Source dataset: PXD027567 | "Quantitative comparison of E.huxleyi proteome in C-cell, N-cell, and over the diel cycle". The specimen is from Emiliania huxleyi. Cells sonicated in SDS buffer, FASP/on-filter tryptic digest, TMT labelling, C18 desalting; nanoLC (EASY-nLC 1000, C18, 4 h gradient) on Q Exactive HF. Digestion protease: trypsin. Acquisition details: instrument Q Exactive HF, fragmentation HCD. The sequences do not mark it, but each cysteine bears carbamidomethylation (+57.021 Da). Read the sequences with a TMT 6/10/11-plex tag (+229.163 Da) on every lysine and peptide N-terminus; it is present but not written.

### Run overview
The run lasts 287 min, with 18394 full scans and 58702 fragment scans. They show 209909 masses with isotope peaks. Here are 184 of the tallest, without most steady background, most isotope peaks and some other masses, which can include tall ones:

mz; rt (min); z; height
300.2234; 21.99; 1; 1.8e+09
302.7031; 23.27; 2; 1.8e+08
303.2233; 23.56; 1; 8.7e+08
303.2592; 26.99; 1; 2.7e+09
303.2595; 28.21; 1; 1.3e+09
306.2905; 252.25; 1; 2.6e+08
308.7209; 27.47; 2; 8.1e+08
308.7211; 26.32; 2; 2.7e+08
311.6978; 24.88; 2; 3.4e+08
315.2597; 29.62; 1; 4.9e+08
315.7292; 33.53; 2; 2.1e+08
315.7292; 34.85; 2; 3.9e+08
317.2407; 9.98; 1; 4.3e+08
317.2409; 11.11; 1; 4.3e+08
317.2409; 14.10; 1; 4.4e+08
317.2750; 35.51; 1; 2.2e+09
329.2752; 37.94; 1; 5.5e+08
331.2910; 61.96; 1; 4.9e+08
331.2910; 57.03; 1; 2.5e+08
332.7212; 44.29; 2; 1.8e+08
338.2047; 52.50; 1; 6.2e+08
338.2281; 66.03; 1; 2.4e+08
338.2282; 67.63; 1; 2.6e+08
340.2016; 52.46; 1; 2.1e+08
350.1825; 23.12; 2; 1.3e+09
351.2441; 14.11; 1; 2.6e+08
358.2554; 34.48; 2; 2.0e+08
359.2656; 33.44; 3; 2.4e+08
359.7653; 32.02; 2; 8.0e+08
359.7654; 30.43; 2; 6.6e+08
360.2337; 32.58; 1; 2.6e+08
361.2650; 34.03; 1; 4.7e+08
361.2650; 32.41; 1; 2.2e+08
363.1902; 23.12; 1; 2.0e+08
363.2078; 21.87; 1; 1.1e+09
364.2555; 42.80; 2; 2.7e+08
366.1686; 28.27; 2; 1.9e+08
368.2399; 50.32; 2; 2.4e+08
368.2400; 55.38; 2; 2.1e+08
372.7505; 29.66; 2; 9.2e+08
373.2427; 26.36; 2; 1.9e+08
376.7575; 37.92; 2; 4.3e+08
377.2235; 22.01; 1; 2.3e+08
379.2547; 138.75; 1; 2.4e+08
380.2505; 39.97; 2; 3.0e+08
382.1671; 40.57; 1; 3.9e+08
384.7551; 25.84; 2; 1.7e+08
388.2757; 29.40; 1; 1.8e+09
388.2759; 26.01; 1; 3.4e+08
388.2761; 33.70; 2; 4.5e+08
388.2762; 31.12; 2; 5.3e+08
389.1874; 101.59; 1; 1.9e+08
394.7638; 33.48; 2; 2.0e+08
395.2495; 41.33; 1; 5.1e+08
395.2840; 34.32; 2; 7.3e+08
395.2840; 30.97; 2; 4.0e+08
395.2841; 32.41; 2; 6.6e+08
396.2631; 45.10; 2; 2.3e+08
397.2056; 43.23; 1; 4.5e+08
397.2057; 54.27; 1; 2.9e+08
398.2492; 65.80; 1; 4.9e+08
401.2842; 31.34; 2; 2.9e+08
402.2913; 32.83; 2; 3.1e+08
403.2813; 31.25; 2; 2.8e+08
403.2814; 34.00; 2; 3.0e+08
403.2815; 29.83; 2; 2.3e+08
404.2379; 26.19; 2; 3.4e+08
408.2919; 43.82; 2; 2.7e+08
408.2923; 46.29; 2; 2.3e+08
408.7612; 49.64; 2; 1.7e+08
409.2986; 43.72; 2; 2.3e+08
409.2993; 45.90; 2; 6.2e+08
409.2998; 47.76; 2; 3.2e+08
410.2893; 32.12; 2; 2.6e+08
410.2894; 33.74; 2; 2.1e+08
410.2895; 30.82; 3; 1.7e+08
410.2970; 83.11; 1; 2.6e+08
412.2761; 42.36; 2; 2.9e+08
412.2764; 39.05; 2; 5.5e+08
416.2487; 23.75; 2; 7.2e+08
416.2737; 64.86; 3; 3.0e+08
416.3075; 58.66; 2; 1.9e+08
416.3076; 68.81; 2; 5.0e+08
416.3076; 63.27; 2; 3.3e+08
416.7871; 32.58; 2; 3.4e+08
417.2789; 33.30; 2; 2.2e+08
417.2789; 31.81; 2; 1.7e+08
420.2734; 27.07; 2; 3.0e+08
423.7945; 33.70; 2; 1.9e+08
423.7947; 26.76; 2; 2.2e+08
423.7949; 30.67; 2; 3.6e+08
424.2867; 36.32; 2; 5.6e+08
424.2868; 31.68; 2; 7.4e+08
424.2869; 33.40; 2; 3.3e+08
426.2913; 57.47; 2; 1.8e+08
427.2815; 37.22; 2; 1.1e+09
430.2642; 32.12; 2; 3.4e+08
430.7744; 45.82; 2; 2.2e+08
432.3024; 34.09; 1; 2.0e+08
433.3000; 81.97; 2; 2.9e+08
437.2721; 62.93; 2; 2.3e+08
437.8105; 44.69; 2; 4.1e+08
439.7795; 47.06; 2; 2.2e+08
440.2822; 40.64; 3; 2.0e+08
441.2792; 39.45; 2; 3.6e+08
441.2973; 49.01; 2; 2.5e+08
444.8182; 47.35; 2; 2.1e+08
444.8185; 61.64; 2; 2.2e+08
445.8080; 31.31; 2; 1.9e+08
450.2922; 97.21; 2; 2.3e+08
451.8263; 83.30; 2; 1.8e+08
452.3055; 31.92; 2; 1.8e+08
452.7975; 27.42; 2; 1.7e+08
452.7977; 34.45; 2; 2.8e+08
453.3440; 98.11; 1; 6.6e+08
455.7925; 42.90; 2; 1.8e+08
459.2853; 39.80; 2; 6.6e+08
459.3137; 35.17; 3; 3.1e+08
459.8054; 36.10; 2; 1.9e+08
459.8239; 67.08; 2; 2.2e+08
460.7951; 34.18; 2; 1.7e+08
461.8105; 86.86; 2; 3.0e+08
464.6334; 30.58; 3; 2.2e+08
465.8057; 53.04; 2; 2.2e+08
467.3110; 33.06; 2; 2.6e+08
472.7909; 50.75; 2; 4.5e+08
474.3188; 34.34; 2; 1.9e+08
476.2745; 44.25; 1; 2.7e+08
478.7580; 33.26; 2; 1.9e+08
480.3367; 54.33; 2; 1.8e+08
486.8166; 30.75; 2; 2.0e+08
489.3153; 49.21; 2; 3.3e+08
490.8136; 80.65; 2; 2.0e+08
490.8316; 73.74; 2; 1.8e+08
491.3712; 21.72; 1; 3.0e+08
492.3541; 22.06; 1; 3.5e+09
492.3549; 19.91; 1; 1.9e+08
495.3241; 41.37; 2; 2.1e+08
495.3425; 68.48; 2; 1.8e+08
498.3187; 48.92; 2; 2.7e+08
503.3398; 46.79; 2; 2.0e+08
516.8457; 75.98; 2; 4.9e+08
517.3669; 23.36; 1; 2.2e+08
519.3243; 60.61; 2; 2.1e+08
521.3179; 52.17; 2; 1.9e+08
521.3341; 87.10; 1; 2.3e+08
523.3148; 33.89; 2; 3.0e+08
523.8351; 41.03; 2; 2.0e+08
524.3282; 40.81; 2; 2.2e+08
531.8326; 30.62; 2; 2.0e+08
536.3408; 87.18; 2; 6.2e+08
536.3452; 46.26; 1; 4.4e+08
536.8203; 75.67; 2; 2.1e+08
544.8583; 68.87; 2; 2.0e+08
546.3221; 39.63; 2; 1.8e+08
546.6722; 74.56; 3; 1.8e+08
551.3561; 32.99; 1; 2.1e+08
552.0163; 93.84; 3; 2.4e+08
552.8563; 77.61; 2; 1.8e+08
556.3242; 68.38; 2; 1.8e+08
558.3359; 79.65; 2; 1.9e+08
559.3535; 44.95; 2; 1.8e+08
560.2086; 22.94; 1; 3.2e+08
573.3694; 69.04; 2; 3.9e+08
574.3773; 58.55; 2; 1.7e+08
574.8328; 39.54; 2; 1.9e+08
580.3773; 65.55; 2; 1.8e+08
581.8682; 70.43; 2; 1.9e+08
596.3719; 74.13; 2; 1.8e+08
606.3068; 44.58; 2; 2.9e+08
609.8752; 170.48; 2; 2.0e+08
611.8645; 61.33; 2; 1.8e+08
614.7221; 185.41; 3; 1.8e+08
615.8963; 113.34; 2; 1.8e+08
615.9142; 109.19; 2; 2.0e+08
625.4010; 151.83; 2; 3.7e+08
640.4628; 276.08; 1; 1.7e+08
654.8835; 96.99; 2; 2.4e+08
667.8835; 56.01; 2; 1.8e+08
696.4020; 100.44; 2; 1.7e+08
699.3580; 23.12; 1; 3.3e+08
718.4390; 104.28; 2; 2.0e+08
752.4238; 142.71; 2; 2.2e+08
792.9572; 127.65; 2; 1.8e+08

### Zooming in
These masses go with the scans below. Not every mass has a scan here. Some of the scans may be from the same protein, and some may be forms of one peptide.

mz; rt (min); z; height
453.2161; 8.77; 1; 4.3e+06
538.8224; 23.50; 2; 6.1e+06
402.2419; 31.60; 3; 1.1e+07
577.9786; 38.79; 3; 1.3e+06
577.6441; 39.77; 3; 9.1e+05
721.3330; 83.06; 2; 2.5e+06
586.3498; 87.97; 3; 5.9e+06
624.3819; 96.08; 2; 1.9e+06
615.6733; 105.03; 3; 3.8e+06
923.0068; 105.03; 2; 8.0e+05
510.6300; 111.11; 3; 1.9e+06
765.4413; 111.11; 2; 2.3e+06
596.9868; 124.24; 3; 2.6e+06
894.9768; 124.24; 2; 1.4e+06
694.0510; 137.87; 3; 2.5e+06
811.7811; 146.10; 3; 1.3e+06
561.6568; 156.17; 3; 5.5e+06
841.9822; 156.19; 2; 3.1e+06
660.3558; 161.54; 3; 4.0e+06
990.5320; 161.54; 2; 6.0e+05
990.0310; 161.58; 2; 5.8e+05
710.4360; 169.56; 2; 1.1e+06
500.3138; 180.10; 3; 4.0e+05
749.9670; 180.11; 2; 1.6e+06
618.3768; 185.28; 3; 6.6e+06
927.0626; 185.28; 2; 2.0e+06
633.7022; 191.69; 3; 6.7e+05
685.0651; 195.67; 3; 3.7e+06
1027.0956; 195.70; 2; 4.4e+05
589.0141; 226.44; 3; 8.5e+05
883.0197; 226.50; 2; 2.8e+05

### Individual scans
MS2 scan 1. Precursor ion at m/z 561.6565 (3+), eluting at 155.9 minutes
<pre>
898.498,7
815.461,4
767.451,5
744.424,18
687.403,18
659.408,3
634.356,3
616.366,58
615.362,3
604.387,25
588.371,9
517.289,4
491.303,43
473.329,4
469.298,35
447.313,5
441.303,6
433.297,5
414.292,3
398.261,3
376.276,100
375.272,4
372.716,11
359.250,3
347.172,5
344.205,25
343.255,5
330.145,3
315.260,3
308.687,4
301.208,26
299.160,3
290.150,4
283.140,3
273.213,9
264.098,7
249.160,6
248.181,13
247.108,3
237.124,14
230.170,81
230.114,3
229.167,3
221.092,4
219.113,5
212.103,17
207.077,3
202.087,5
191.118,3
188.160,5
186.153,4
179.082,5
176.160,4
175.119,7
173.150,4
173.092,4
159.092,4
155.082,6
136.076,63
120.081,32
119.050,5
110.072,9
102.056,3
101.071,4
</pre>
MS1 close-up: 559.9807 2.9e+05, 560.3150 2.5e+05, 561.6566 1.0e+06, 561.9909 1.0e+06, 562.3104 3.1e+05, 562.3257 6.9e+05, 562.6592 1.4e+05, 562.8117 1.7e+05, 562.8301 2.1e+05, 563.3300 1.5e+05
Shortlist:
1. APAFAGATYLDK [99%]
Interpreted peaks:
m/z 376.276: y1
m/z 491.303: y2
m/z 604.387: y3
m/z 767.451: y4
m/z 301.208: b1
m/z 398.261: b2
m/z 469.298: b3
m/z 616.366: b4
m/z 687.403: b5
m/z 744.424: b6
m/z 815.461: b7
m/z 359.250: y1-NH3
m/z 898.498: b8-H2O
m/z 273.213: a1
m/z 441.303: a3
m/z 588.371: a4
m/z 659.408: a5
m/z 155.082: int. AT-H2O
m/z 173.092: int. AT
m/z 191.118: int. AF-CO
m/z 212.103: int. GAT-H2O
m/z 219.113: int. AF
m/z 230.114: int. GAT
m/z 290.150: int. AFA
m/z 347.172: int. AFAG
m/z 120.081: imm F
m/z 136.076: imm Y
m/z 230.170: cleaved tag

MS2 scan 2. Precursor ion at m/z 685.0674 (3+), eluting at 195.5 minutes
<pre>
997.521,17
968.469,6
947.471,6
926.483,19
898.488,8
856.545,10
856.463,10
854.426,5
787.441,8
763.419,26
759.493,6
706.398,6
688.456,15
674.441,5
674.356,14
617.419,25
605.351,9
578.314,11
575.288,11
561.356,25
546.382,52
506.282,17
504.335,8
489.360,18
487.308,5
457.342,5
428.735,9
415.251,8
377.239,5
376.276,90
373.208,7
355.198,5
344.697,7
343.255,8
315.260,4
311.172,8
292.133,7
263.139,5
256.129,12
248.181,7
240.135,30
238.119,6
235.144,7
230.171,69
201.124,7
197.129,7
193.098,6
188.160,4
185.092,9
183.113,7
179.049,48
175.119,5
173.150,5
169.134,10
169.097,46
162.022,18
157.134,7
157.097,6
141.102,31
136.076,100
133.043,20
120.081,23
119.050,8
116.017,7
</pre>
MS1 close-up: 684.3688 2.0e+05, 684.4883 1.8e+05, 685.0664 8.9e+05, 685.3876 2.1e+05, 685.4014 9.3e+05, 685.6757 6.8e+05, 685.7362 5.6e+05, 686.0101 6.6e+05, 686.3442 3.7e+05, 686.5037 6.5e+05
Shortlist:
1. FEVTGYALSPAAAGLK [99%]
Interpreted peaks:
m/z 376.276: y1
m/z 489.360: y2
m/z 546.382: y3
m/z 617.419: y4
m/z 688.456: y5
m/z 759.493: y6
m/z 856.545: y7
m/z 377.239: b1
m/z 506.282: b2
m/z 605.351: b3
m/z 706.398: b4
m/z 763.419: b5
m/z 926.483: b6
m/z 997.521: b7
m/z 898.488: a6
m/z 141.102: int. PA-CO
m/z 157.097: int. SP-CO
m/z 169.097: int. PA
m/z 183.113: int. VT-H2O
m/z 185.092: int. SP
m/z 201.124: int. VT
m/z 238.119: int. SPA-H2O
m/z 240.135: int. PAA
m/z 256.129: int. SPA
m/z 311.172: int. PAAA
m/z 120.081: imm F
m/z 136.076: imm Y
m/z 230.171: cleaved tag

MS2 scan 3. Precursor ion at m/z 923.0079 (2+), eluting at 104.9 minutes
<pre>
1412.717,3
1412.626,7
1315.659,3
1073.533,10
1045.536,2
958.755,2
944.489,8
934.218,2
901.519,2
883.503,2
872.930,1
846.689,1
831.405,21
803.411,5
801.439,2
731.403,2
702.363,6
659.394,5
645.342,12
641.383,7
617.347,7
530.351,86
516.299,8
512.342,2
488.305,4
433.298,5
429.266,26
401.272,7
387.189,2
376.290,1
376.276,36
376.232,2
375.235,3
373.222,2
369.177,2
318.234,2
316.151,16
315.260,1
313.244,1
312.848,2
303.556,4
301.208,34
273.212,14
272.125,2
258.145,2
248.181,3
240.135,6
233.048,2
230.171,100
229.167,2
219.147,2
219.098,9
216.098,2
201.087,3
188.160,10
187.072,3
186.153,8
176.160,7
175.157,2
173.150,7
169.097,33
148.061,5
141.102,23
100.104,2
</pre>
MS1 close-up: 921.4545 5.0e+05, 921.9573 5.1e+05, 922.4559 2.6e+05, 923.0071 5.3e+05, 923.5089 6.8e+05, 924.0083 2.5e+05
Shortlist:
1. AQSEGELELEPGK [99%]
Interpreted peaks:
m/z 376.276: y1
m/z 433.298: y2
m/z 530.351: y3
m/z 659.394: y4
m/z 901.519: y6
m/z 301.208: b1
m/z 429.266: b2
m/z 516.299: b3
m/z 645.342: b4
m/z 702.363: b5
m/z 831.405: b6
m/z 944.489: b7
m/z 1073.533: b8
m/z 1315.659: b10
m/z 1412.717: b11
m/z 512.342: y3-H2O
m/z 641.383: y4-H2O
m/z 883.503: y6-H2O
m/z 273.212: a1
m/z 401.272: a2
m/z 488.305: a3
m/z 617.347: a4
m/z 803.411: a6
m/z 1045.536: a8
m/z 187.072: int. EG
m/z 216.098: int. QS
m/z 230.171: cleaved tag

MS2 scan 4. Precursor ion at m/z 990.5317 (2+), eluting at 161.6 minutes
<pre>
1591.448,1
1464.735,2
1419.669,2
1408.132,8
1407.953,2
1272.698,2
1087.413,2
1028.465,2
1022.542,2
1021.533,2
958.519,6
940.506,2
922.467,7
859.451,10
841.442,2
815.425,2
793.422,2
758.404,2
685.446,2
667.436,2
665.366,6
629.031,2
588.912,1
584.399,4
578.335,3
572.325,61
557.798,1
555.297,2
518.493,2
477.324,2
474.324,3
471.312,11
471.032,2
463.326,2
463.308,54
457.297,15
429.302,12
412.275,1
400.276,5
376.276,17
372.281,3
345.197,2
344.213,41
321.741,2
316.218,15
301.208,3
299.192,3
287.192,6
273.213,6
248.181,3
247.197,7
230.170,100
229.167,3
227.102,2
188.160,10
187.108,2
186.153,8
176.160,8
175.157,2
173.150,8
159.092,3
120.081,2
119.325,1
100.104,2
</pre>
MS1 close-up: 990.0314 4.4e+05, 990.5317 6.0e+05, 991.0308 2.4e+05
Shortlist:
1. NLDWTVVEQSDSK via the M+1 peak [99%]
Interpreted peaks:
m/z 376.276: y1
m/z 463.308: y2
m/z 578.335: y3
m/z 665.366: y4
m/z 793.422: y5
m/z 922.467: y6
m/z 1021.533: y7
m/z 344.213: b1
m/z 457.297: b2
m/z 572.325: b3
m/z 758.404: b4
m/z 859.451: b5
m/z 958.519: b6
m/z 555.297: b3-NH3
m/z 841.442: b5-H2O
m/z 940.506: b6-H2O
m/z 316.218: a1
m/z 429.302: a2
m/z 159.092: imm W
m/z 230.170: cleaved tag
m/z 1022.542: y7 M+1

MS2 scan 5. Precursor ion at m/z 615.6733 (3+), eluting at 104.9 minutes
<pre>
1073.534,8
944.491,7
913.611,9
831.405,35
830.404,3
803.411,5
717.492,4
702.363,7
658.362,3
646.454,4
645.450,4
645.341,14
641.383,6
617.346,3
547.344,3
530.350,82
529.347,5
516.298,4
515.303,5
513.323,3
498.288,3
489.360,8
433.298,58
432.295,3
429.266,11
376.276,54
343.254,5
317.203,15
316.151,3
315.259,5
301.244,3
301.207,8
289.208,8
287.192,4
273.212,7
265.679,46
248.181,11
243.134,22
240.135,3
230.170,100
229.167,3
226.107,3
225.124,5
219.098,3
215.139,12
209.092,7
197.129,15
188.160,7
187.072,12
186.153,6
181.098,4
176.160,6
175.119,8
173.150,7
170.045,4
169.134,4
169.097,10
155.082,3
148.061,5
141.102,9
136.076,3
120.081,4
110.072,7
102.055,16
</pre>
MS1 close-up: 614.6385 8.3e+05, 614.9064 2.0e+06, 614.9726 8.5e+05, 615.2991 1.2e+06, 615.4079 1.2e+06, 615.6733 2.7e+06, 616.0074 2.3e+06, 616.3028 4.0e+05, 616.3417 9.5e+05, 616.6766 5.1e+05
The same neutral mass as scan 3, at another charge and at about the same time. Recurring here: that scan's b4, b5, b6, b7, b8, y1, y2 and y3.
Shortlist:
1. AQSEGELELEPGK [99%]
Interpreted peaks:
m/z 376.276: y1
m/z 433.298: y2
m/z 530.350: y3
m/z 265.679: y3(2+)
m/z 301.207: b1
m/z 429.266: b2
m/z 516.298: b3
m/z 645.341: b4
m/z 702.363: b5
m/z 831.405: b6
m/z 944.491: b7
m/z 1073.534: b8
m/z 513.323: y3-NH3
m/z 641.383: y4-H2O
m/z 498.288: b3-H2O
m/z 273.212: a1
m/z 617.346: a4
m/z 803.411: a6
m/z 155.082: int. PG
m/z 187.072: int. EG
m/z 215.139: int. EL-CO
m/z 225.124: int. EL-H2O
m/z 243.134: int. EL
m/z 102.055: imm E
m/z 230.170: cleaved tag

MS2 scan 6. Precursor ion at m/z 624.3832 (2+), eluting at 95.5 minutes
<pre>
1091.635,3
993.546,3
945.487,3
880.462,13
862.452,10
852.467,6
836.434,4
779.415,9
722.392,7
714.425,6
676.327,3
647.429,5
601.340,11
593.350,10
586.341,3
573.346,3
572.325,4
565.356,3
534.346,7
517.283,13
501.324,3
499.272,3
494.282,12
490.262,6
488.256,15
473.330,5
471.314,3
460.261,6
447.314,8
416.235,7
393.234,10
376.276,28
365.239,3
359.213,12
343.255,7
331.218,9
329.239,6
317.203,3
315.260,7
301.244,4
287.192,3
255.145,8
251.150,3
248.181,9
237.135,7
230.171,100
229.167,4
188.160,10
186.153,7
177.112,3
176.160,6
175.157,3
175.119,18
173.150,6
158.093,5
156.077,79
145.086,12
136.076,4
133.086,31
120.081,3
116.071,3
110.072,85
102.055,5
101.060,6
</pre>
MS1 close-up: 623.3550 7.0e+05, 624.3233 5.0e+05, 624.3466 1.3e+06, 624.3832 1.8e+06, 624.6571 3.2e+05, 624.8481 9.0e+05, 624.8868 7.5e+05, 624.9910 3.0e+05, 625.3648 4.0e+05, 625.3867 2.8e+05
Shortlist:
1. EELLSAK [98%]
Interpreted peaks:
m/z 376.276: y1
m/z 447.314: y2
m/z 534.346: y3
m/z 647.429: y4
m/z 359.213: b1
m/z 488.256: b2
m/z 601.340: b3
m/z 714.425: b4
m/z 331.218: a1
m/z 460.261: a2
m/z 573.346: a3
m/z 102.055: imm E
m/z 230.171: cleaved tag

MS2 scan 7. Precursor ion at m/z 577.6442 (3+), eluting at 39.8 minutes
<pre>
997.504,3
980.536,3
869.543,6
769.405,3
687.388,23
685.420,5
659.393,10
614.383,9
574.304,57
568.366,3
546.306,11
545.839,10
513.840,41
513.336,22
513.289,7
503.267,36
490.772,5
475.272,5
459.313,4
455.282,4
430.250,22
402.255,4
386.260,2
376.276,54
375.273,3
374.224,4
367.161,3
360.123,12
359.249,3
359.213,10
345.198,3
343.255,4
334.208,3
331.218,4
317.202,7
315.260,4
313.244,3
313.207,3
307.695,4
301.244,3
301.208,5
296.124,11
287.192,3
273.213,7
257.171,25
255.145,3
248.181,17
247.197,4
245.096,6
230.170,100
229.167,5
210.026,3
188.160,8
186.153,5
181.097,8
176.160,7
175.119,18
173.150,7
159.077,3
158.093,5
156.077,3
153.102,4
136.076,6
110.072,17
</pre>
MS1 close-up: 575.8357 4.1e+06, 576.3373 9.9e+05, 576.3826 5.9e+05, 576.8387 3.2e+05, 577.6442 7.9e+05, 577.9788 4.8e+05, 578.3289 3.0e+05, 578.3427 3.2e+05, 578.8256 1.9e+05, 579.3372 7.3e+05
Shortlist:
1. SGEAIPM[+15.9949]DATHK [99%]
Interpreted peaks:
m/z 376.276: y1
m/z 513.336: y2
m/z 257.171: y2(2+)
m/z 614.383: y3
m/z 307.695: y3(2+)
m/z 685.420: y4
m/z 317.202: b1
m/z 374.224: b2
m/z 503.267: b3
m/z 574.304: b4
m/z 687.388: b5
m/z 359.249: y1-NH3
m/z 334.208: y4-H2O(2+)
m/z 980.536: y7-CH4SO
m/z 475.272: a3
m/z 546.306: a4
m/z 659.393: a5
m/z 360.123: int. PM[+15.9949]D
m/z 110.072: imm H
m/z 230.170: cleaved tag

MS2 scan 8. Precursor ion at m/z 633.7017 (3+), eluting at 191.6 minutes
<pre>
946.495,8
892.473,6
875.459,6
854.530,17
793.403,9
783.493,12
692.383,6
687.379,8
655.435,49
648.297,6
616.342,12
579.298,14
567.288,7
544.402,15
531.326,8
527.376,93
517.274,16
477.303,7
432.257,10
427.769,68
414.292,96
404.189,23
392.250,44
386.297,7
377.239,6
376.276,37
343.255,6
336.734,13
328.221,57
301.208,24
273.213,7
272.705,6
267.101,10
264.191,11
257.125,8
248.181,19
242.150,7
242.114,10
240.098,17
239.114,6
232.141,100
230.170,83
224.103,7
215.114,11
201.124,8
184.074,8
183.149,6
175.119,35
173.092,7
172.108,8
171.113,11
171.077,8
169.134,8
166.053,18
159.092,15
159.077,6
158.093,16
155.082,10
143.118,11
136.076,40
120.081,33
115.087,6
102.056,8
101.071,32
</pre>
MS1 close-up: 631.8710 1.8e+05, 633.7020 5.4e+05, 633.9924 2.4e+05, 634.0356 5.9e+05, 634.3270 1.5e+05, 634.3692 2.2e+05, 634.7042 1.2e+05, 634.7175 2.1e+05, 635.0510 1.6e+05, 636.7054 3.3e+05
Shortlist:
1. ALLQQAVASTAVLGDGR [99%]
Interpreted peaks:
m/z 175.119: y1
m/z 232.141: y2
m/z 404.189: y4
m/z 517.274: y5
m/z 616.342: y6
m/z 687.379: y7
m/z 875.459: y9
m/z 946.495: y10
m/z 301.208: b1
m/z 414.292: b2
m/z 527.376: b3
m/z 655.435: b4
m/z 783.493: b5
m/z 854.530: b6
m/z 158.093: y1-NH3
m/z 215.114: y2-NH3
m/z 273.213: a1
m/z 386.297: a2
m/z 143.118: int. AV-CO
m/z 155.082: int. TA-H2O
m/z 159.077: int. AS
m/z 171.113: int. AV
m/z 173.092: int. TA
m/z 242.150: int. LQ
m/z 257.125: int. QQ
m/z 101.071: imm Q
m/z 230.170: cleaved tag

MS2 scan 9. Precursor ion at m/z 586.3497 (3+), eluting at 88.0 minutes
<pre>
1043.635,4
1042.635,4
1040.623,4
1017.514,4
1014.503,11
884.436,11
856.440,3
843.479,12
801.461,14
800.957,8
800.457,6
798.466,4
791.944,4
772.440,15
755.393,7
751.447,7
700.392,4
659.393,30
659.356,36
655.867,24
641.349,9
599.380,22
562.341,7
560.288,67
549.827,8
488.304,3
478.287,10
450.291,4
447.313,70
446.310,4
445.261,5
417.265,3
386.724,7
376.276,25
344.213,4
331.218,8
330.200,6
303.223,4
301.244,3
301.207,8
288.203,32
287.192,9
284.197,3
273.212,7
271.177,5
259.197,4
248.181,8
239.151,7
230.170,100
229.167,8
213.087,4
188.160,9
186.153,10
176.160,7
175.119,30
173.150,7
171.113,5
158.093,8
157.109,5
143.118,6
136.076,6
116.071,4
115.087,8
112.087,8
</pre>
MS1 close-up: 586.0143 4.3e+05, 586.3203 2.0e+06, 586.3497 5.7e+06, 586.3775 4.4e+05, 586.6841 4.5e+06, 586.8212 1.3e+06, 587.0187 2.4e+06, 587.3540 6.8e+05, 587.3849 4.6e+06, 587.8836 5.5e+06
Shortlist:
1. GGTDVLAVRPDAK [99%]
Interpreted peaks:
m/z 376.276: y1
m/z 447.313: y2
m/z 562.341: y3
m/z 659.393: y4
m/z 330.200: y4(2+)
m/z 599.380: y9(2+)
m/z 287.192: b1
m/z 344.213: b2
m/z 445.261: b3
m/z 560.288: b4
m/z 659.356: b5
m/z 772.440: b6
m/z 843.479: b7
m/z 549.827: b9(2+)
m/z 655.867: b11(2+)
m/z 798.466: y5-NH3
m/z 641.349: b5-H2O
m/z 259.197: a1
m/z 417.265: a3
m/z 143.118: int. AV-CO
m/z 171.113: int. AV
m/z 213.087: int. PD
m/z 284.197: int. VLA
m/z 112.087: imm R-NH3
m/z 230.170: cleaved tag

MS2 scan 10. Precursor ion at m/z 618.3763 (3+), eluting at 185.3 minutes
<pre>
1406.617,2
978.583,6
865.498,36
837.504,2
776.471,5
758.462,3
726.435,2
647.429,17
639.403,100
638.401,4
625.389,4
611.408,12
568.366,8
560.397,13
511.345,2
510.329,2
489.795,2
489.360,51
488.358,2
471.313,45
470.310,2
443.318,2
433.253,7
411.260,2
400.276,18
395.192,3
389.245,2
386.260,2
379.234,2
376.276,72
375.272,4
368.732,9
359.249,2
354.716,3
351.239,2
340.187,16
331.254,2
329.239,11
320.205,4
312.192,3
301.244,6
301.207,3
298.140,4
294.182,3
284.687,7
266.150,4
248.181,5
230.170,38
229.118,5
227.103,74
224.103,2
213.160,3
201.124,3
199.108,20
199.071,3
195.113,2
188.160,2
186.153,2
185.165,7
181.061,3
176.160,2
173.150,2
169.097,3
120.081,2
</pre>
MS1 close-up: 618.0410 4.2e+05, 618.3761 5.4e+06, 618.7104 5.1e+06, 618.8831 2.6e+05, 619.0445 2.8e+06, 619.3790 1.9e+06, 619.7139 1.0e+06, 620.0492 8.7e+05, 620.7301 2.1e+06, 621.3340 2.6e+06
Shortlist:
1. VAAPAPELVESALK [99%]
Interpreted peaks:
m/z 376.276: y1
m/z 489.360: y2
m/z 560.397: y3
m/z 647.429: y4
m/z 776.471: y5
m/z 329.239: b1
m/z 400.276: b2
m/z 471.313: b3
m/z 568.366: b4
m/z 639.403: b5
m/z 865.498: b7
m/z 978.583: b8
m/z 359.249: y1-NH3
m/z 758.462: y5-H2O
m/z 301.244: a1
m/z 443.318: a3
m/z 611.408: a5
m/z 837.504: a7
m/z 169.097: int. AP
m/z 185.165: int. LV-CO
m/z 199.108: int. PE-CO
m/z 201.124: int. VE-CO
m/z 213.160: int. LV
m/z 227.103: int. PE
m/z 229.118: int. VE
m/z 266.150: int. PAP
m/z 298.140: int. APE
m/z 340.187: int. PEL
m/z 395.192: int. PAPE
m/z 230.170: cleaved tag

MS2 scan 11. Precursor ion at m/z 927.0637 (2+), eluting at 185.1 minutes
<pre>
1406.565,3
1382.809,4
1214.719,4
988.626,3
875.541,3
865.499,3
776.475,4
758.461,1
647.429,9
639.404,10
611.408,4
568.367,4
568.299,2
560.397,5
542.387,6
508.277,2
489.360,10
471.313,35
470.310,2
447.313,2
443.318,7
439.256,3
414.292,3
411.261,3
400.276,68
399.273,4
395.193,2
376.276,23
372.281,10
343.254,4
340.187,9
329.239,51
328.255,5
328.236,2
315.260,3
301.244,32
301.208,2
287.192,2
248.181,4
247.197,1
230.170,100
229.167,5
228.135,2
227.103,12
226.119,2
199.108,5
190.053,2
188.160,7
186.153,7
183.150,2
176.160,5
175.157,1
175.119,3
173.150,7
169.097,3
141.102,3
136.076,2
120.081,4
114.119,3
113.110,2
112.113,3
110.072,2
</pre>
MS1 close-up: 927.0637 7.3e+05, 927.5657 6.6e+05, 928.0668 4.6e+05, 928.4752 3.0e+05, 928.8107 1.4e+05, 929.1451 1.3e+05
Same neutral mass as scan 10, at another charge and at about the same time. Recurring here: scan 10's b4, b5, b7, y1, y2, y3, y4 and y5.
Shortlist:
1. VAAPAPELVESALK [99%]
Interpreted peaks:
m/z 376.276: y1
m/z 489.360: y2
m/z 560.397: y3
m/z 647.429: y4
m/z 776.475: y5
m/z 875.541: y6
m/z 988.626: y7
m/z 1214.719: y9
m/z 1382.809: y11
m/z 329.239: b1
m/z 400.276: b2
m/z 471.313: b3
m/z 568.367: b4
m/z 639.404: b5
m/z 865.499: b7
m/z 542.387: y3-H2O
m/z 758.461: y5-H2O
m/z 301.244: a1
m/z 372.281: a2
m/z 443.318: a3
m/z 611.408: a5
m/z 141.102: int. AP-CO
m/z 169.097: int. AP
m/z 199.108: int. PE-CO
m/z 227.103: int. PE
m/z 340.187: int. PEL
m/z 395.193: int. PAPE
m/z 439.256: int. PELV
m/z 508.277: int. PAPEL
m/z 568.299: int. PELVE
m/z 230.170: cleaved tag

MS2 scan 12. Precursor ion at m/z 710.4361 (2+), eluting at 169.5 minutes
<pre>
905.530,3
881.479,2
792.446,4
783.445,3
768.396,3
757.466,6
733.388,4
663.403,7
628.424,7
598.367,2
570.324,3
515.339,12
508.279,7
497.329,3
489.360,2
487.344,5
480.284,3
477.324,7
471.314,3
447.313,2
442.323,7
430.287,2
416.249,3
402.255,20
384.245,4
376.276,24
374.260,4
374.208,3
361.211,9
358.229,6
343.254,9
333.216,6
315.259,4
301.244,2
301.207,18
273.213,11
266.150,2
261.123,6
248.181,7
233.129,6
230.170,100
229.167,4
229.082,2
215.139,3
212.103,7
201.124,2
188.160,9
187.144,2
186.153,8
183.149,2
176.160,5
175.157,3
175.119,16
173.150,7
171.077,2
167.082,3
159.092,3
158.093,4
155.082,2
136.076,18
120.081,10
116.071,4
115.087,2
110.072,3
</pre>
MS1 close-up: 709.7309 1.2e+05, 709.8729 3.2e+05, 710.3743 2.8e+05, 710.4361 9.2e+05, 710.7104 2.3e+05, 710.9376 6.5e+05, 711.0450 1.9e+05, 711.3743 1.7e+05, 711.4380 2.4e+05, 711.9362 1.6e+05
Shortlist:
1. ATILEWTK [99%]
Interpreted peaks:
m/z 376.276: y1
m/z 477.324: y2
m/z 663.403: y3
m/z 792.446: y4
m/z 905.530: y5
m/z 301.207: b1
m/z 402.255: b2
m/z 515.339: b3
m/z 628.424: b4
m/z 757.466: b5
m/z 384.245: b2-H2O
m/z 497.329: b3-H2O
m/z 273.213: a1
m/z 374.260: a2
m/z 487.344: a3
m/z 159.092: imm W
m/z 230.170: cleaved tag

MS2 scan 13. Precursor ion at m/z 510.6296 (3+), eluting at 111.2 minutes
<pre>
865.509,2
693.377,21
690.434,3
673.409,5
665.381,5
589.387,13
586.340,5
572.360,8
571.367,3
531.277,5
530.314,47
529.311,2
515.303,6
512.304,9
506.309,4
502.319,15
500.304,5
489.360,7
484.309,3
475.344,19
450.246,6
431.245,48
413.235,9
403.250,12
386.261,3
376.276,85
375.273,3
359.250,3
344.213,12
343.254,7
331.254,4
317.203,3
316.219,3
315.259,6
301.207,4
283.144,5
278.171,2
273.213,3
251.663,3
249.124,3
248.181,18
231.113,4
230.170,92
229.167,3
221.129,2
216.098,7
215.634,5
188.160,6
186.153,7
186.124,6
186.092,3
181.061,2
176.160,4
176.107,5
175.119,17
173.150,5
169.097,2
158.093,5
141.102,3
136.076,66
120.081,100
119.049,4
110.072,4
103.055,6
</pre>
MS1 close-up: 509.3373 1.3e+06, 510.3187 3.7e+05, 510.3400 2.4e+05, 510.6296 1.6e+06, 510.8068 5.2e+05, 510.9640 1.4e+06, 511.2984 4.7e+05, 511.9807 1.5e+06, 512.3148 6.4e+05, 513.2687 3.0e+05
Shortlist:
1. NSVYFTNVK [99%]
Interpreted peaks:
m/z 376.276: y1
m/z 475.344: y2
m/z 589.387: y3
m/z 690.434: y4
m/z 344.213: b1
m/z 431.245: b2
m/z 530.314: b3
m/z 693.377: b4
m/z 359.250: y1-NH3
m/z 572.360: y3-NH3
m/z 673.409: y4-NH3
m/z 413.235: b2-H2O
m/z 512.304: b3-H2O
m/z 316.219: a1
m/z 403.250: a2
m/z 502.319: a3
m/z 665.381: a4
m/z 216.098: int. TN
m/z 221.129: int. FT-CO
m/z 231.113: int. FT-H2O
m/z 249.124: int. FT
m/z 120.081: imm F
m/z 136.076: imm Y
m/z 230.170: cleaved tag

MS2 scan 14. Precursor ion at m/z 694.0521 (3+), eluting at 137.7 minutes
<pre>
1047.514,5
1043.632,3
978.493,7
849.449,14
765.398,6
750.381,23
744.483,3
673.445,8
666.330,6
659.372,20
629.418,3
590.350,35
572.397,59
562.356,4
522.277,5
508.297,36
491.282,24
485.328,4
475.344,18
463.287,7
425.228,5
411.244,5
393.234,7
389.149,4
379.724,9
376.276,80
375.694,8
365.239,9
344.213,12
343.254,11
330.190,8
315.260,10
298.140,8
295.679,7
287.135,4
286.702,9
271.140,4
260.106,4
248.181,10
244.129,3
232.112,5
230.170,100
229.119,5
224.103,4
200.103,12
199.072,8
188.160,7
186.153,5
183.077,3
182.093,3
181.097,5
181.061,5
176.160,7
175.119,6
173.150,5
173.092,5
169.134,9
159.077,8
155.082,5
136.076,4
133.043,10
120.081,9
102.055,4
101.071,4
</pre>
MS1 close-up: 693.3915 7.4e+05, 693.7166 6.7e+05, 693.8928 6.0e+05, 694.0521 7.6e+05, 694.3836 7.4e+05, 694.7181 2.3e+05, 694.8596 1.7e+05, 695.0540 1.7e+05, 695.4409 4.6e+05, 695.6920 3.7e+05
Shortlist:
1. NFVCVESAQAATPVK via the M+1 peak [99%]
Interpreted peaks:
m/z 376.276: y1
m/z 475.344: y2
m/z 572.397: y3
m/z 286.702: y3(2+)
m/z 673.445: y4
m/z 744.483: y5
m/z 344.213: b1
m/z 491.282: b2
m/z 590.350: b3
m/z 750.381: b4
m/z 849.449: b5
m/z 978.493: b6
m/z 1047.514: b7-H2O
m/z 463.287: a2
m/z 562.356: a3
m/z 155.082: int. AT-H2O
m/z 159.077: int. SA
m/z 173.092: int. AT
m/z 200.103: int. AQ
m/z 229.119: int. VE
m/z 232.112: int. VC-CO
m/z 244.129: int. AAT
m/z 260.106: int. VC
m/z 271.140: int. AQA
m/z 287.135: int. SAQ
m/z 389.149: int. CVE
m/z 101.071: imm Q
m/z 102.055: imm E
m/z 120.081: imm F
m/z 133.043: imm C(cam)
m/z 230.170: cleaved tag

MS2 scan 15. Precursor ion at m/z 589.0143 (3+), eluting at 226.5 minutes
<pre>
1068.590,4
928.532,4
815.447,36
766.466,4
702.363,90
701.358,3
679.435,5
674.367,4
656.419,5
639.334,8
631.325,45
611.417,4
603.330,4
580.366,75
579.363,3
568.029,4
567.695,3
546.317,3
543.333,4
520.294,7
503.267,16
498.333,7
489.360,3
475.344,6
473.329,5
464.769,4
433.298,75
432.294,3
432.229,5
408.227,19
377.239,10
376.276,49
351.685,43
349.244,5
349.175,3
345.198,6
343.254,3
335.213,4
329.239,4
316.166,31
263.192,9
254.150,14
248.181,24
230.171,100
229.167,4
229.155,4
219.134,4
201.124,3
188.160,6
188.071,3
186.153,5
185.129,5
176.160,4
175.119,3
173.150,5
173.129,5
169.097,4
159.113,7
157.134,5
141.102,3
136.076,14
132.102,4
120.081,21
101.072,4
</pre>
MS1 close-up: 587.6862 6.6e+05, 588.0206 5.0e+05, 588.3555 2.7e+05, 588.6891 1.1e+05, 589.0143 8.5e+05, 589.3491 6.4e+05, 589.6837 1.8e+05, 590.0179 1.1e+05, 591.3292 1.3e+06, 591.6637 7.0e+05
Shortlist:
1. DSAQALLASVFGK [99%]
Interpreted peaks:
m/z 376.276: y1
m/z 433.298: y2
m/z 580.366: y3
m/z 679.435: y4
m/z 766.466: y5
m/z 345.198: b1
m/z 432.229: b2
m/z 503.267: b3
m/z 631.325: b4
m/z 702.363: b5
m/z 815.447: b6
m/z 928.532: b7
m/z 1068.590: b9-H2O
m/z 603.330: a4
m/z 674.367: a5
m/z 157.134: int. AL-CO
m/z 185.129: int. AL
m/z 101.072: imm Q
m/z 120.081: imm F
m/z 230.171: cleaved tag

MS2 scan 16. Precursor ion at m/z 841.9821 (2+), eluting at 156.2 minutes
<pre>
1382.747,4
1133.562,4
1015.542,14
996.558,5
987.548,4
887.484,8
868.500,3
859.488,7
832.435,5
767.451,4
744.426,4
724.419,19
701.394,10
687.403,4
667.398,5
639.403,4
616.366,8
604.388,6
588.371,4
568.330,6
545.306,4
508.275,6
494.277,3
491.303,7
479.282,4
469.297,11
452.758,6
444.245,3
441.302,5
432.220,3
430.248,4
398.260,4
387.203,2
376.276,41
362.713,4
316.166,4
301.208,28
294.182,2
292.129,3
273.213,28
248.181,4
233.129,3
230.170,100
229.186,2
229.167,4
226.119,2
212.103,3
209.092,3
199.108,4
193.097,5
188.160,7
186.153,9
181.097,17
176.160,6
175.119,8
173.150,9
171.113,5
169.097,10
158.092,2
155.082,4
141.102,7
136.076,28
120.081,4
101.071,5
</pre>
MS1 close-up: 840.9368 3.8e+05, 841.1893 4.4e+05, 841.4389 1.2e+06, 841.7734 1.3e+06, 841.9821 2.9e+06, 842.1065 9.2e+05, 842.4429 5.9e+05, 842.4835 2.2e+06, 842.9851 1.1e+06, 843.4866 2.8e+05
The same neutral mass as scan 1, in a different charge state and at about the same time. Shared peaks include that scan's b3, b4, b5, b6, y1, y2, y3 and y4.
Shortlist:
1. APAFAGATYLDK [99%]
Interpreted peaks:
m/z 376.276: y1
m/z 491.303: y2
m/z 604.388: y3
m/z 767.451: y4
m/z 868.500: y5
m/z 996.558: y7
m/z 1382.747: y11
m/z 301.208: b1
m/z 398.260: b2
m/z 469.297: b3
m/z 616.366: b4
m/z 687.403: b5
m/z 744.426: b6
m/z 273.213: a1
m/z 441.302: a3
m/z 588.371: a4
m/z 316.166: int. PAF
m/z 387.203: int. PAFA
m/z 120.081: imm F
m/z 136.076: imm Y
m/z 230.170: cleaved tag

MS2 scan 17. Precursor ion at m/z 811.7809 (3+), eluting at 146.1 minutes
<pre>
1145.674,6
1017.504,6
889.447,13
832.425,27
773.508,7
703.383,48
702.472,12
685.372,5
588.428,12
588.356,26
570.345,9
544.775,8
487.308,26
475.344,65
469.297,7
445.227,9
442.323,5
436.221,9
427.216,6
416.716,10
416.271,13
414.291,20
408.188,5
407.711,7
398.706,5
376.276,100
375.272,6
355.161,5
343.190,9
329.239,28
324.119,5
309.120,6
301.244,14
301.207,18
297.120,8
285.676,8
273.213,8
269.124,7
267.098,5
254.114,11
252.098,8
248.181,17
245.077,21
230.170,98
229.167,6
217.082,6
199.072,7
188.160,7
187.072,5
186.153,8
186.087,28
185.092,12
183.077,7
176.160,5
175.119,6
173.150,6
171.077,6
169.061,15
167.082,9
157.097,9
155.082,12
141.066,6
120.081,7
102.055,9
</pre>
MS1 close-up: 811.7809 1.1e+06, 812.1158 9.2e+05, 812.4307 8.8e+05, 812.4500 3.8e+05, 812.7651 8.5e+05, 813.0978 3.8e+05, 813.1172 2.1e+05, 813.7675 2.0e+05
Shortlist:
1. VSATDEGQASLPSSTANLVK [99%]
Interpreted peaks:
m/z 376.276: y1
m/z 475.344: y2
m/z 588.428: y3
m/z 702.472: y4
m/z 773.508: y5
m/z 1145.674: y9
m/z 329.239: b1
m/z 416.271: b2
m/z 487.308: b3
m/z 588.356: b4
m/z 703.383: b5
m/z 832.425: b6
m/z 889.447: b7
m/z 1017.504: b8
m/z 469.297: b3-H2O
m/z 570.345: b4-H2O
m/z 685.372: b5-H2O
m/z 301.244: a1
m/z 157.097: int. PS-CO
m/z 167.082: int. PS-H2O
m/z 169.061: int. EG-H2O
m/z 185.092: int. PS
m/z 186.087: int. GQ
m/z 187.072: int. EG
m/z 199.072: int. TD-H2O
m/z 217.082: int. TD
m/z 245.077: int. DE
m/z 102.055: imm E
m/z 230.170: cleaved tag

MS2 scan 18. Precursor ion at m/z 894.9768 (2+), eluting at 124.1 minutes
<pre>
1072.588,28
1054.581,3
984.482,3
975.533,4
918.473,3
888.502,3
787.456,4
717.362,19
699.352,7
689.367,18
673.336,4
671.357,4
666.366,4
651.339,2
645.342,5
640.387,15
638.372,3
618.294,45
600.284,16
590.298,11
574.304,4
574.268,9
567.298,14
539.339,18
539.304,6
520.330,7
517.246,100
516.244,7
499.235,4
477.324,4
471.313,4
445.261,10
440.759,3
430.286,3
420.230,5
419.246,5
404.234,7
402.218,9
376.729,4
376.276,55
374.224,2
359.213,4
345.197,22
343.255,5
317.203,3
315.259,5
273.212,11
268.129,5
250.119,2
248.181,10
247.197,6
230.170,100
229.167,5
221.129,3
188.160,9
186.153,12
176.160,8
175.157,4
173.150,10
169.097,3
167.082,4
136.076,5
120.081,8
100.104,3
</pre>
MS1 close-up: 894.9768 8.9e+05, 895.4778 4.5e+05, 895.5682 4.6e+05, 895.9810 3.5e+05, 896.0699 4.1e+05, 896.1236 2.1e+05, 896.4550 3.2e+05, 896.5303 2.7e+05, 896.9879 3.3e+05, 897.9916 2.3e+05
Shortlist:
1. DGDTVPSTFTYK [99%]
Interpreted peaks:
m/z 376.276: y1
m/z 539.339: y2
m/z 640.387: y3
m/z 787.456: y4
m/z 888.502: y5
m/z 975.533: y6
m/z 1072.588: y7
m/z 345.197: b1
m/z 402.218: b2
m/z 517.246: b3
m/z 618.294: b4
m/z 717.362: b5
m/z 1054.581: y7-H2O
m/z 499.235: b3-H2O
m/z 600.284: b4-H2O
m/z 699.352: b5-H2O
m/z 984.482: b8-H2O
m/z 317.203: a1
m/z 374.224: a2
m/z 590.298: a4
m/z 689.367: a5
m/z 120.081: imm F
m/z 136.076: imm Y
m/z 230.170: cleaved tag

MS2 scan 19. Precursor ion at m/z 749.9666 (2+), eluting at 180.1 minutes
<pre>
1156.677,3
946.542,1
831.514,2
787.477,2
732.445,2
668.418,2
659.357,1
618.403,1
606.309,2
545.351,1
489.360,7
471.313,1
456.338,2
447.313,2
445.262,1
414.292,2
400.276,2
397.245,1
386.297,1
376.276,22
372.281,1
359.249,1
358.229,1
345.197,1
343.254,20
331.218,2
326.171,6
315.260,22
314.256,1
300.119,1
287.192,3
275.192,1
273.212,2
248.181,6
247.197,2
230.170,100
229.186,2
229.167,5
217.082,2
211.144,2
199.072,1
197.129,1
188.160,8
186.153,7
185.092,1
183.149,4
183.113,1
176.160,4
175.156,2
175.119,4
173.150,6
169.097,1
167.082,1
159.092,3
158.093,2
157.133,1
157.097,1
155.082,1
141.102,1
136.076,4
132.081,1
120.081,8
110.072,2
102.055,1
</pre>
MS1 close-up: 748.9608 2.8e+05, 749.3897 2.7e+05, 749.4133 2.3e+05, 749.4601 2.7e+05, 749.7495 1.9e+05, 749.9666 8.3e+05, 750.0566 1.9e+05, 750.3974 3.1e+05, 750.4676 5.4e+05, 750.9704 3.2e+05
Shortlist:
1. IPLDVNELK [95%]
Interpreted peaks:
m/z 376.276: y1
m/z 489.360: y2
m/z 618.403: y3
m/z 732.445: y4
m/z 831.514: y5
m/z 946.542: y6
m/z 1156.677: y8
m/z 343.254: b1
m/z 668.418: b4
m/z 359.249: y1-NH3
m/z 315.260: a1
m/z 326.171: int. PLD
m/z 102.055: imm E
m/z 230.170: cleaved tag

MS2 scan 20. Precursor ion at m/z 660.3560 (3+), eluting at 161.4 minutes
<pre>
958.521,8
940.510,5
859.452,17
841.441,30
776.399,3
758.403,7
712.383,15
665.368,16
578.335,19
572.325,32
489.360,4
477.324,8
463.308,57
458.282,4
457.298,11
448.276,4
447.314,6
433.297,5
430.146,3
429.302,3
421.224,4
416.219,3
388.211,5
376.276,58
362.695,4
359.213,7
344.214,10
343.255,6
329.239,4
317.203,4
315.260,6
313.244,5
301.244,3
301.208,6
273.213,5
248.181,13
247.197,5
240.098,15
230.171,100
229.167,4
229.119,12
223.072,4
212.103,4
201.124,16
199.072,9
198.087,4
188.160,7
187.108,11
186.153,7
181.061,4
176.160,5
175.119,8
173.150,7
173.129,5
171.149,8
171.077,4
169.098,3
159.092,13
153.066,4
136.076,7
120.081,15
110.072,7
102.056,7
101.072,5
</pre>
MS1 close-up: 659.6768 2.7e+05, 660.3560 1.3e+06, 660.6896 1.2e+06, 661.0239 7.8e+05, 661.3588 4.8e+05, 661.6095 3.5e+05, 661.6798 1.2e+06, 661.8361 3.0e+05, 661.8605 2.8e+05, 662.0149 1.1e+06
Shortlist:
1. NLDWTVVEQSDSK [99%]
Interpreted peaks:
m/z 376.276: y1
m/z 463.308: y2
m/z 578.335: y3
m/z 665.368: y4
m/z 344.214: b1
m/z 457.298: b2
m/z 572.325: b3
m/z 758.403: b4
m/z 859.452: b5
m/z 958.521: b6
m/z 776.399: y5-NH3
m/z 388.211: y5-H2O(2+)
m/z 841.441: b5-H2O
m/z 940.510: b6-H2O
m/z 429.302: a2
m/z 173.129: int. TV-CO
m/z 201.124: int. TV
m/z 229.119: int. LD
m/z 101.072: imm Q
m/z 102.056: imm E
m/z 159.092: imm W
m/z 230.171: cleaved tag

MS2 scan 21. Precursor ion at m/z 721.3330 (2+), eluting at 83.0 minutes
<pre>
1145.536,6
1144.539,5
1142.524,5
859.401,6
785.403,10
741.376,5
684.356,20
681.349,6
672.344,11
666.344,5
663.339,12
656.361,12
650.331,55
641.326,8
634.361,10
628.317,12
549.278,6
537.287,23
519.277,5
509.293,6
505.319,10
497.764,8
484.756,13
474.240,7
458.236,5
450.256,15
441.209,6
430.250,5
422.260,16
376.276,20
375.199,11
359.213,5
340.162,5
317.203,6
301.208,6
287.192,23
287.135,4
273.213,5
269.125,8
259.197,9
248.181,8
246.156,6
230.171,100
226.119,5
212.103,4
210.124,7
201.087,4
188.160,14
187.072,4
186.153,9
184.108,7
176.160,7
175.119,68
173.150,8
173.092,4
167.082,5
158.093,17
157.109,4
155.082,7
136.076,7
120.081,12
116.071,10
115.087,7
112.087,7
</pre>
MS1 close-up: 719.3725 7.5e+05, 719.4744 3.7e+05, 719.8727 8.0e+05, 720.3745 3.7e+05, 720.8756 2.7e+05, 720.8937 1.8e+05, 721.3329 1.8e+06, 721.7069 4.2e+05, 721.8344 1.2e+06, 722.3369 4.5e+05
Shortlist: no confident match

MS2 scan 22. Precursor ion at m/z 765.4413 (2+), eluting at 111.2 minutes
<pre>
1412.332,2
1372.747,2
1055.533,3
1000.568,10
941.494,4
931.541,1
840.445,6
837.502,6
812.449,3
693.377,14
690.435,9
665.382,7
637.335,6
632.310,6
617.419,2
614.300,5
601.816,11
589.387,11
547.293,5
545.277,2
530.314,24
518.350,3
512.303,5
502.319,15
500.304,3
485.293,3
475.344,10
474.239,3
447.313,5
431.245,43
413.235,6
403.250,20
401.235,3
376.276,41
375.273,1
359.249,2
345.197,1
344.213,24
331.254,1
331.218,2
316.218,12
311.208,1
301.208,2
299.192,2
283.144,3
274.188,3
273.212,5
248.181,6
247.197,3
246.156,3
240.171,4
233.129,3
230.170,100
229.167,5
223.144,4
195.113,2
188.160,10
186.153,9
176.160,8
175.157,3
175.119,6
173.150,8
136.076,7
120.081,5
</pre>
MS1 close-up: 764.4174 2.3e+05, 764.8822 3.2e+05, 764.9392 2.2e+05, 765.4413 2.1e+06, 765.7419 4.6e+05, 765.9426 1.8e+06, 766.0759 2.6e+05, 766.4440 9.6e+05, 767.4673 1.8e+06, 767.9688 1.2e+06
Same neutral mass as scan 13, in a different charge state and at about the same time. Recurring here: that scan's b1, b2, b3, b4, y1, y2, y3 and y4.
Shortlist:
1. NSVYFTNVK [99%]
Interpreted peaks:
m/z 376.276: y1
m/z 475.344: y2
m/z 589.387: y3
m/z 690.435: y4
m/z 837.502: y5
m/z 1000.568: y6
m/z 344.213: b1
m/z 431.245: b2
m/z 530.314: b3
m/z 693.377: b4
m/z 840.445: b5
m/z 941.494: b6
m/z 1055.533: b7
m/z 359.249: y1-NH3
m/z 413.235: b2-H2O
m/z 512.303: b3-H2O
m/z 316.218: a1
m/z 403.250: a2
m/z 502.319: a3
m/z 665.382: a4
m/z 812.449: a5
m/z 120.081: imm F
m/z 136.076: imm Y
m/z 230.170: cleaved tag

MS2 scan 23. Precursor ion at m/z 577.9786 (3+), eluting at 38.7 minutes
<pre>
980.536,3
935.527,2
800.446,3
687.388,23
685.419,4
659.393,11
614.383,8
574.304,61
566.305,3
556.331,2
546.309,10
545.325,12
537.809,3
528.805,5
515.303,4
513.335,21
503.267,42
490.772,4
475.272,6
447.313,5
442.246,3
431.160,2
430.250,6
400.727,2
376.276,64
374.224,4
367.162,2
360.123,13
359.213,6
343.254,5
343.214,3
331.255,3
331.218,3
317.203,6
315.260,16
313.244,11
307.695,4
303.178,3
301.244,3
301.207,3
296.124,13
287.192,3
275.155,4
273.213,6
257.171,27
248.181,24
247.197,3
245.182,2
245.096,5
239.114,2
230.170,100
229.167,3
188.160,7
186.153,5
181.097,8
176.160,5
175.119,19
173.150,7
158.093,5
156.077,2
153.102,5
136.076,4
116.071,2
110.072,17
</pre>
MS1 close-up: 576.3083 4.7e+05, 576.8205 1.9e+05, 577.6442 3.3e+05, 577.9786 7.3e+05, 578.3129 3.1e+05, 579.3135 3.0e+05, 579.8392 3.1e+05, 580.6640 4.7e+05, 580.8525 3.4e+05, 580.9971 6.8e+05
Shortlist:
1. SGEAIPM[+15.9949]DATHK via the M+1 peak [98%]
Interpreted peaks:
m/z 376.276: y1
m/z 513.335: y2
m/z 257.171: y2(2+)
m/z 614.383: y3
m/z 307.695: y3(2+)
m/z 685.419: y4
m/z 343.214: y4(2+)
m/z 800.446: y5
m/z 400.727: y5(2+)
m/z 317.203: b1
m/z 374.224: b2
m/z 503.267: b3
m/z 574.304: b4
m/z 687.388: b5
m/z 980.536: y7-CH4SO
m/z 475.272: a3
m/z 546.309: a4
m/z 659.393: a5
m/z 239.114: int. TH
m/z 245.096: int. PM[+15.9949]
m/z 360.123: int. PM[+15.9949]D
m/z 431.160: int. PM[+15.9949]DA
m/z 110.072: imm H
m/z 230.170: cleaved tag

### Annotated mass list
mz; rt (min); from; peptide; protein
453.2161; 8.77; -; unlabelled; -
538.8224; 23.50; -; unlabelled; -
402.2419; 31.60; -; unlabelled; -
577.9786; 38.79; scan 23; SGEAIPM[+15.9949]DATHK via the M+1 peak; DUF4399 domain-containing protein (R1E2C4)
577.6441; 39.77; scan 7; SGEAIPM[+15.9949]DATHK; DUF4399 domain-containing protein (R1E2C4)
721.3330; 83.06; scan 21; unlabelled; -
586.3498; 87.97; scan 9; GGTDVLAVRPDAK; glucose-6-phosphate 1-epimerase (A0A6V2TXV1)
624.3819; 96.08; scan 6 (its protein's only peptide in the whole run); EELLSAK; Kinetochore protein Spc24 (R1CGJ9) (rests on one peptide)
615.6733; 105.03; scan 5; AQSEGELELEPGK; DUF4399 domain-containing protein (R1E2C4)
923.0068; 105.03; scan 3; AQSEGELELEPGK; DUF4399 domain-containing protein (R1E2C4)
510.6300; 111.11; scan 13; NSVYFTNVK; DUF4399 domain-containing protein (R1E2C4)
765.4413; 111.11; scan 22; NSVYFTNVK; DUF4399 domain-containing protein (R1E2C4)
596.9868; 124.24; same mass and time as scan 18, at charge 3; DGDTVPSTFTYK; DUF4399 domain-containing protein (R1E2C4)
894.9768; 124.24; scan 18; DGDTVPSTFTYK; DUF4399 domain-containing protein (R1E2C4)
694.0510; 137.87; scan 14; NFVCVESAQAATPVK via the M+1 peak; glucose-6-phosphate 1-epimerase (A0A6V2TXV1)
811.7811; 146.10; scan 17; VSATDEGQASLPSSTANLVK; Amino acid transporter transmembrane domain-containing protein (R1FLK5)
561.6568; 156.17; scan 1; APAFAGATYLDK; glucose-6-phosphate 1-epimerase (A0A6V2TXV1)
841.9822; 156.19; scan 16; APAFAGATYLDK; glucose-6-phosphate 1-epimerase (A0A6V2TXV1)
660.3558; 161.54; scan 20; NLDWTVVEQSDSK; glucose-6-phosphate 1-epimerase (A0A6V2TXV1)
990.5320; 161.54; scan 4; NLDWTVVEQSDSK via the M+1 peak; glucose-6-phosphate 1-epimerase (A0A6V2TXV1)
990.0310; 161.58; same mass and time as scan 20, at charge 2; NLDWTVVEQSDSK; glucose-6-phosphate 1-epimerase (A0A6V2TXV1)
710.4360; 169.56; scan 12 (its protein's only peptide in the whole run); ATILEWTK; Nucleoside-diphosphate kinase (A0A7S3S7B6) (rests on one peptide)
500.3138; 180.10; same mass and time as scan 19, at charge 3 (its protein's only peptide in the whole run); IPLDVNELK; cysteine desulfurase (R1FWN8) (rests on one peptide)
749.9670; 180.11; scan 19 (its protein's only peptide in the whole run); IPLDVNELK; cysteine desulfurase (R1FWN8) (rests on one peptide)
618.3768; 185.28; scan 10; VAAPAPELVESALK; glucose-6-phosphate 1-epimerase (A0A6V2TXV1)
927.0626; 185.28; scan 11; VAAPAPELVESALK; glucose-6-phosphate 1-epimerase (A0A6V2TXV1)
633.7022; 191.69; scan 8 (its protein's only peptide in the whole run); ALLQQAVASTAVLGDGR; DNA mismatch repair proteins mutS family domain-containing protein (R1FCH7) (rests on one peptide)
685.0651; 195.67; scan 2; FEVTGYALSPAAAGLK; DUF4399 domain-containing protein (R1E2C4)
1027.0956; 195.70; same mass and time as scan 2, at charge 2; FEVTGYALSPAAAGLK; DUF4399 domain-containing protein (R1E2C4)
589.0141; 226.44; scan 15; DSAQALLASVFGK; Amino acid transporter transmembrane domain-containing protein (R1FLK5)
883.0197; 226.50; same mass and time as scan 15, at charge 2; DSAQALLASVFGK; Amino acid transporter transmembrane domain-containing protein (R1FLK5)

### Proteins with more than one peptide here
- Scans 1, 4, 9, 10, 11, 14, 16 and 20: 5 peptides of glucose-6-phosphate 1-epimerase (EHUX00137_LOCUS31545, A0A6V2TXV1). These scans cover residues 30-43, 70-82, 113-125, 193-204 and 272-286 of its 301 residues.
- Scans 2, 3, 5, 7, 13, 18, 22 and 23: 5 peptides of DUF4399 domain-containing protein (EMIHUDRAFT_431800, R1E2C4). These scans cover residues 44-80, 99-110 and 115-127 of its 157 residues.
- Scans 15 and 17: 2 peptides of Amino acid transporter transmembrane domain-containing protein (EMIHUDRAFT_98651, R1FLK5). These scans cover residues 41-60 and 312-324 of its 417 residues.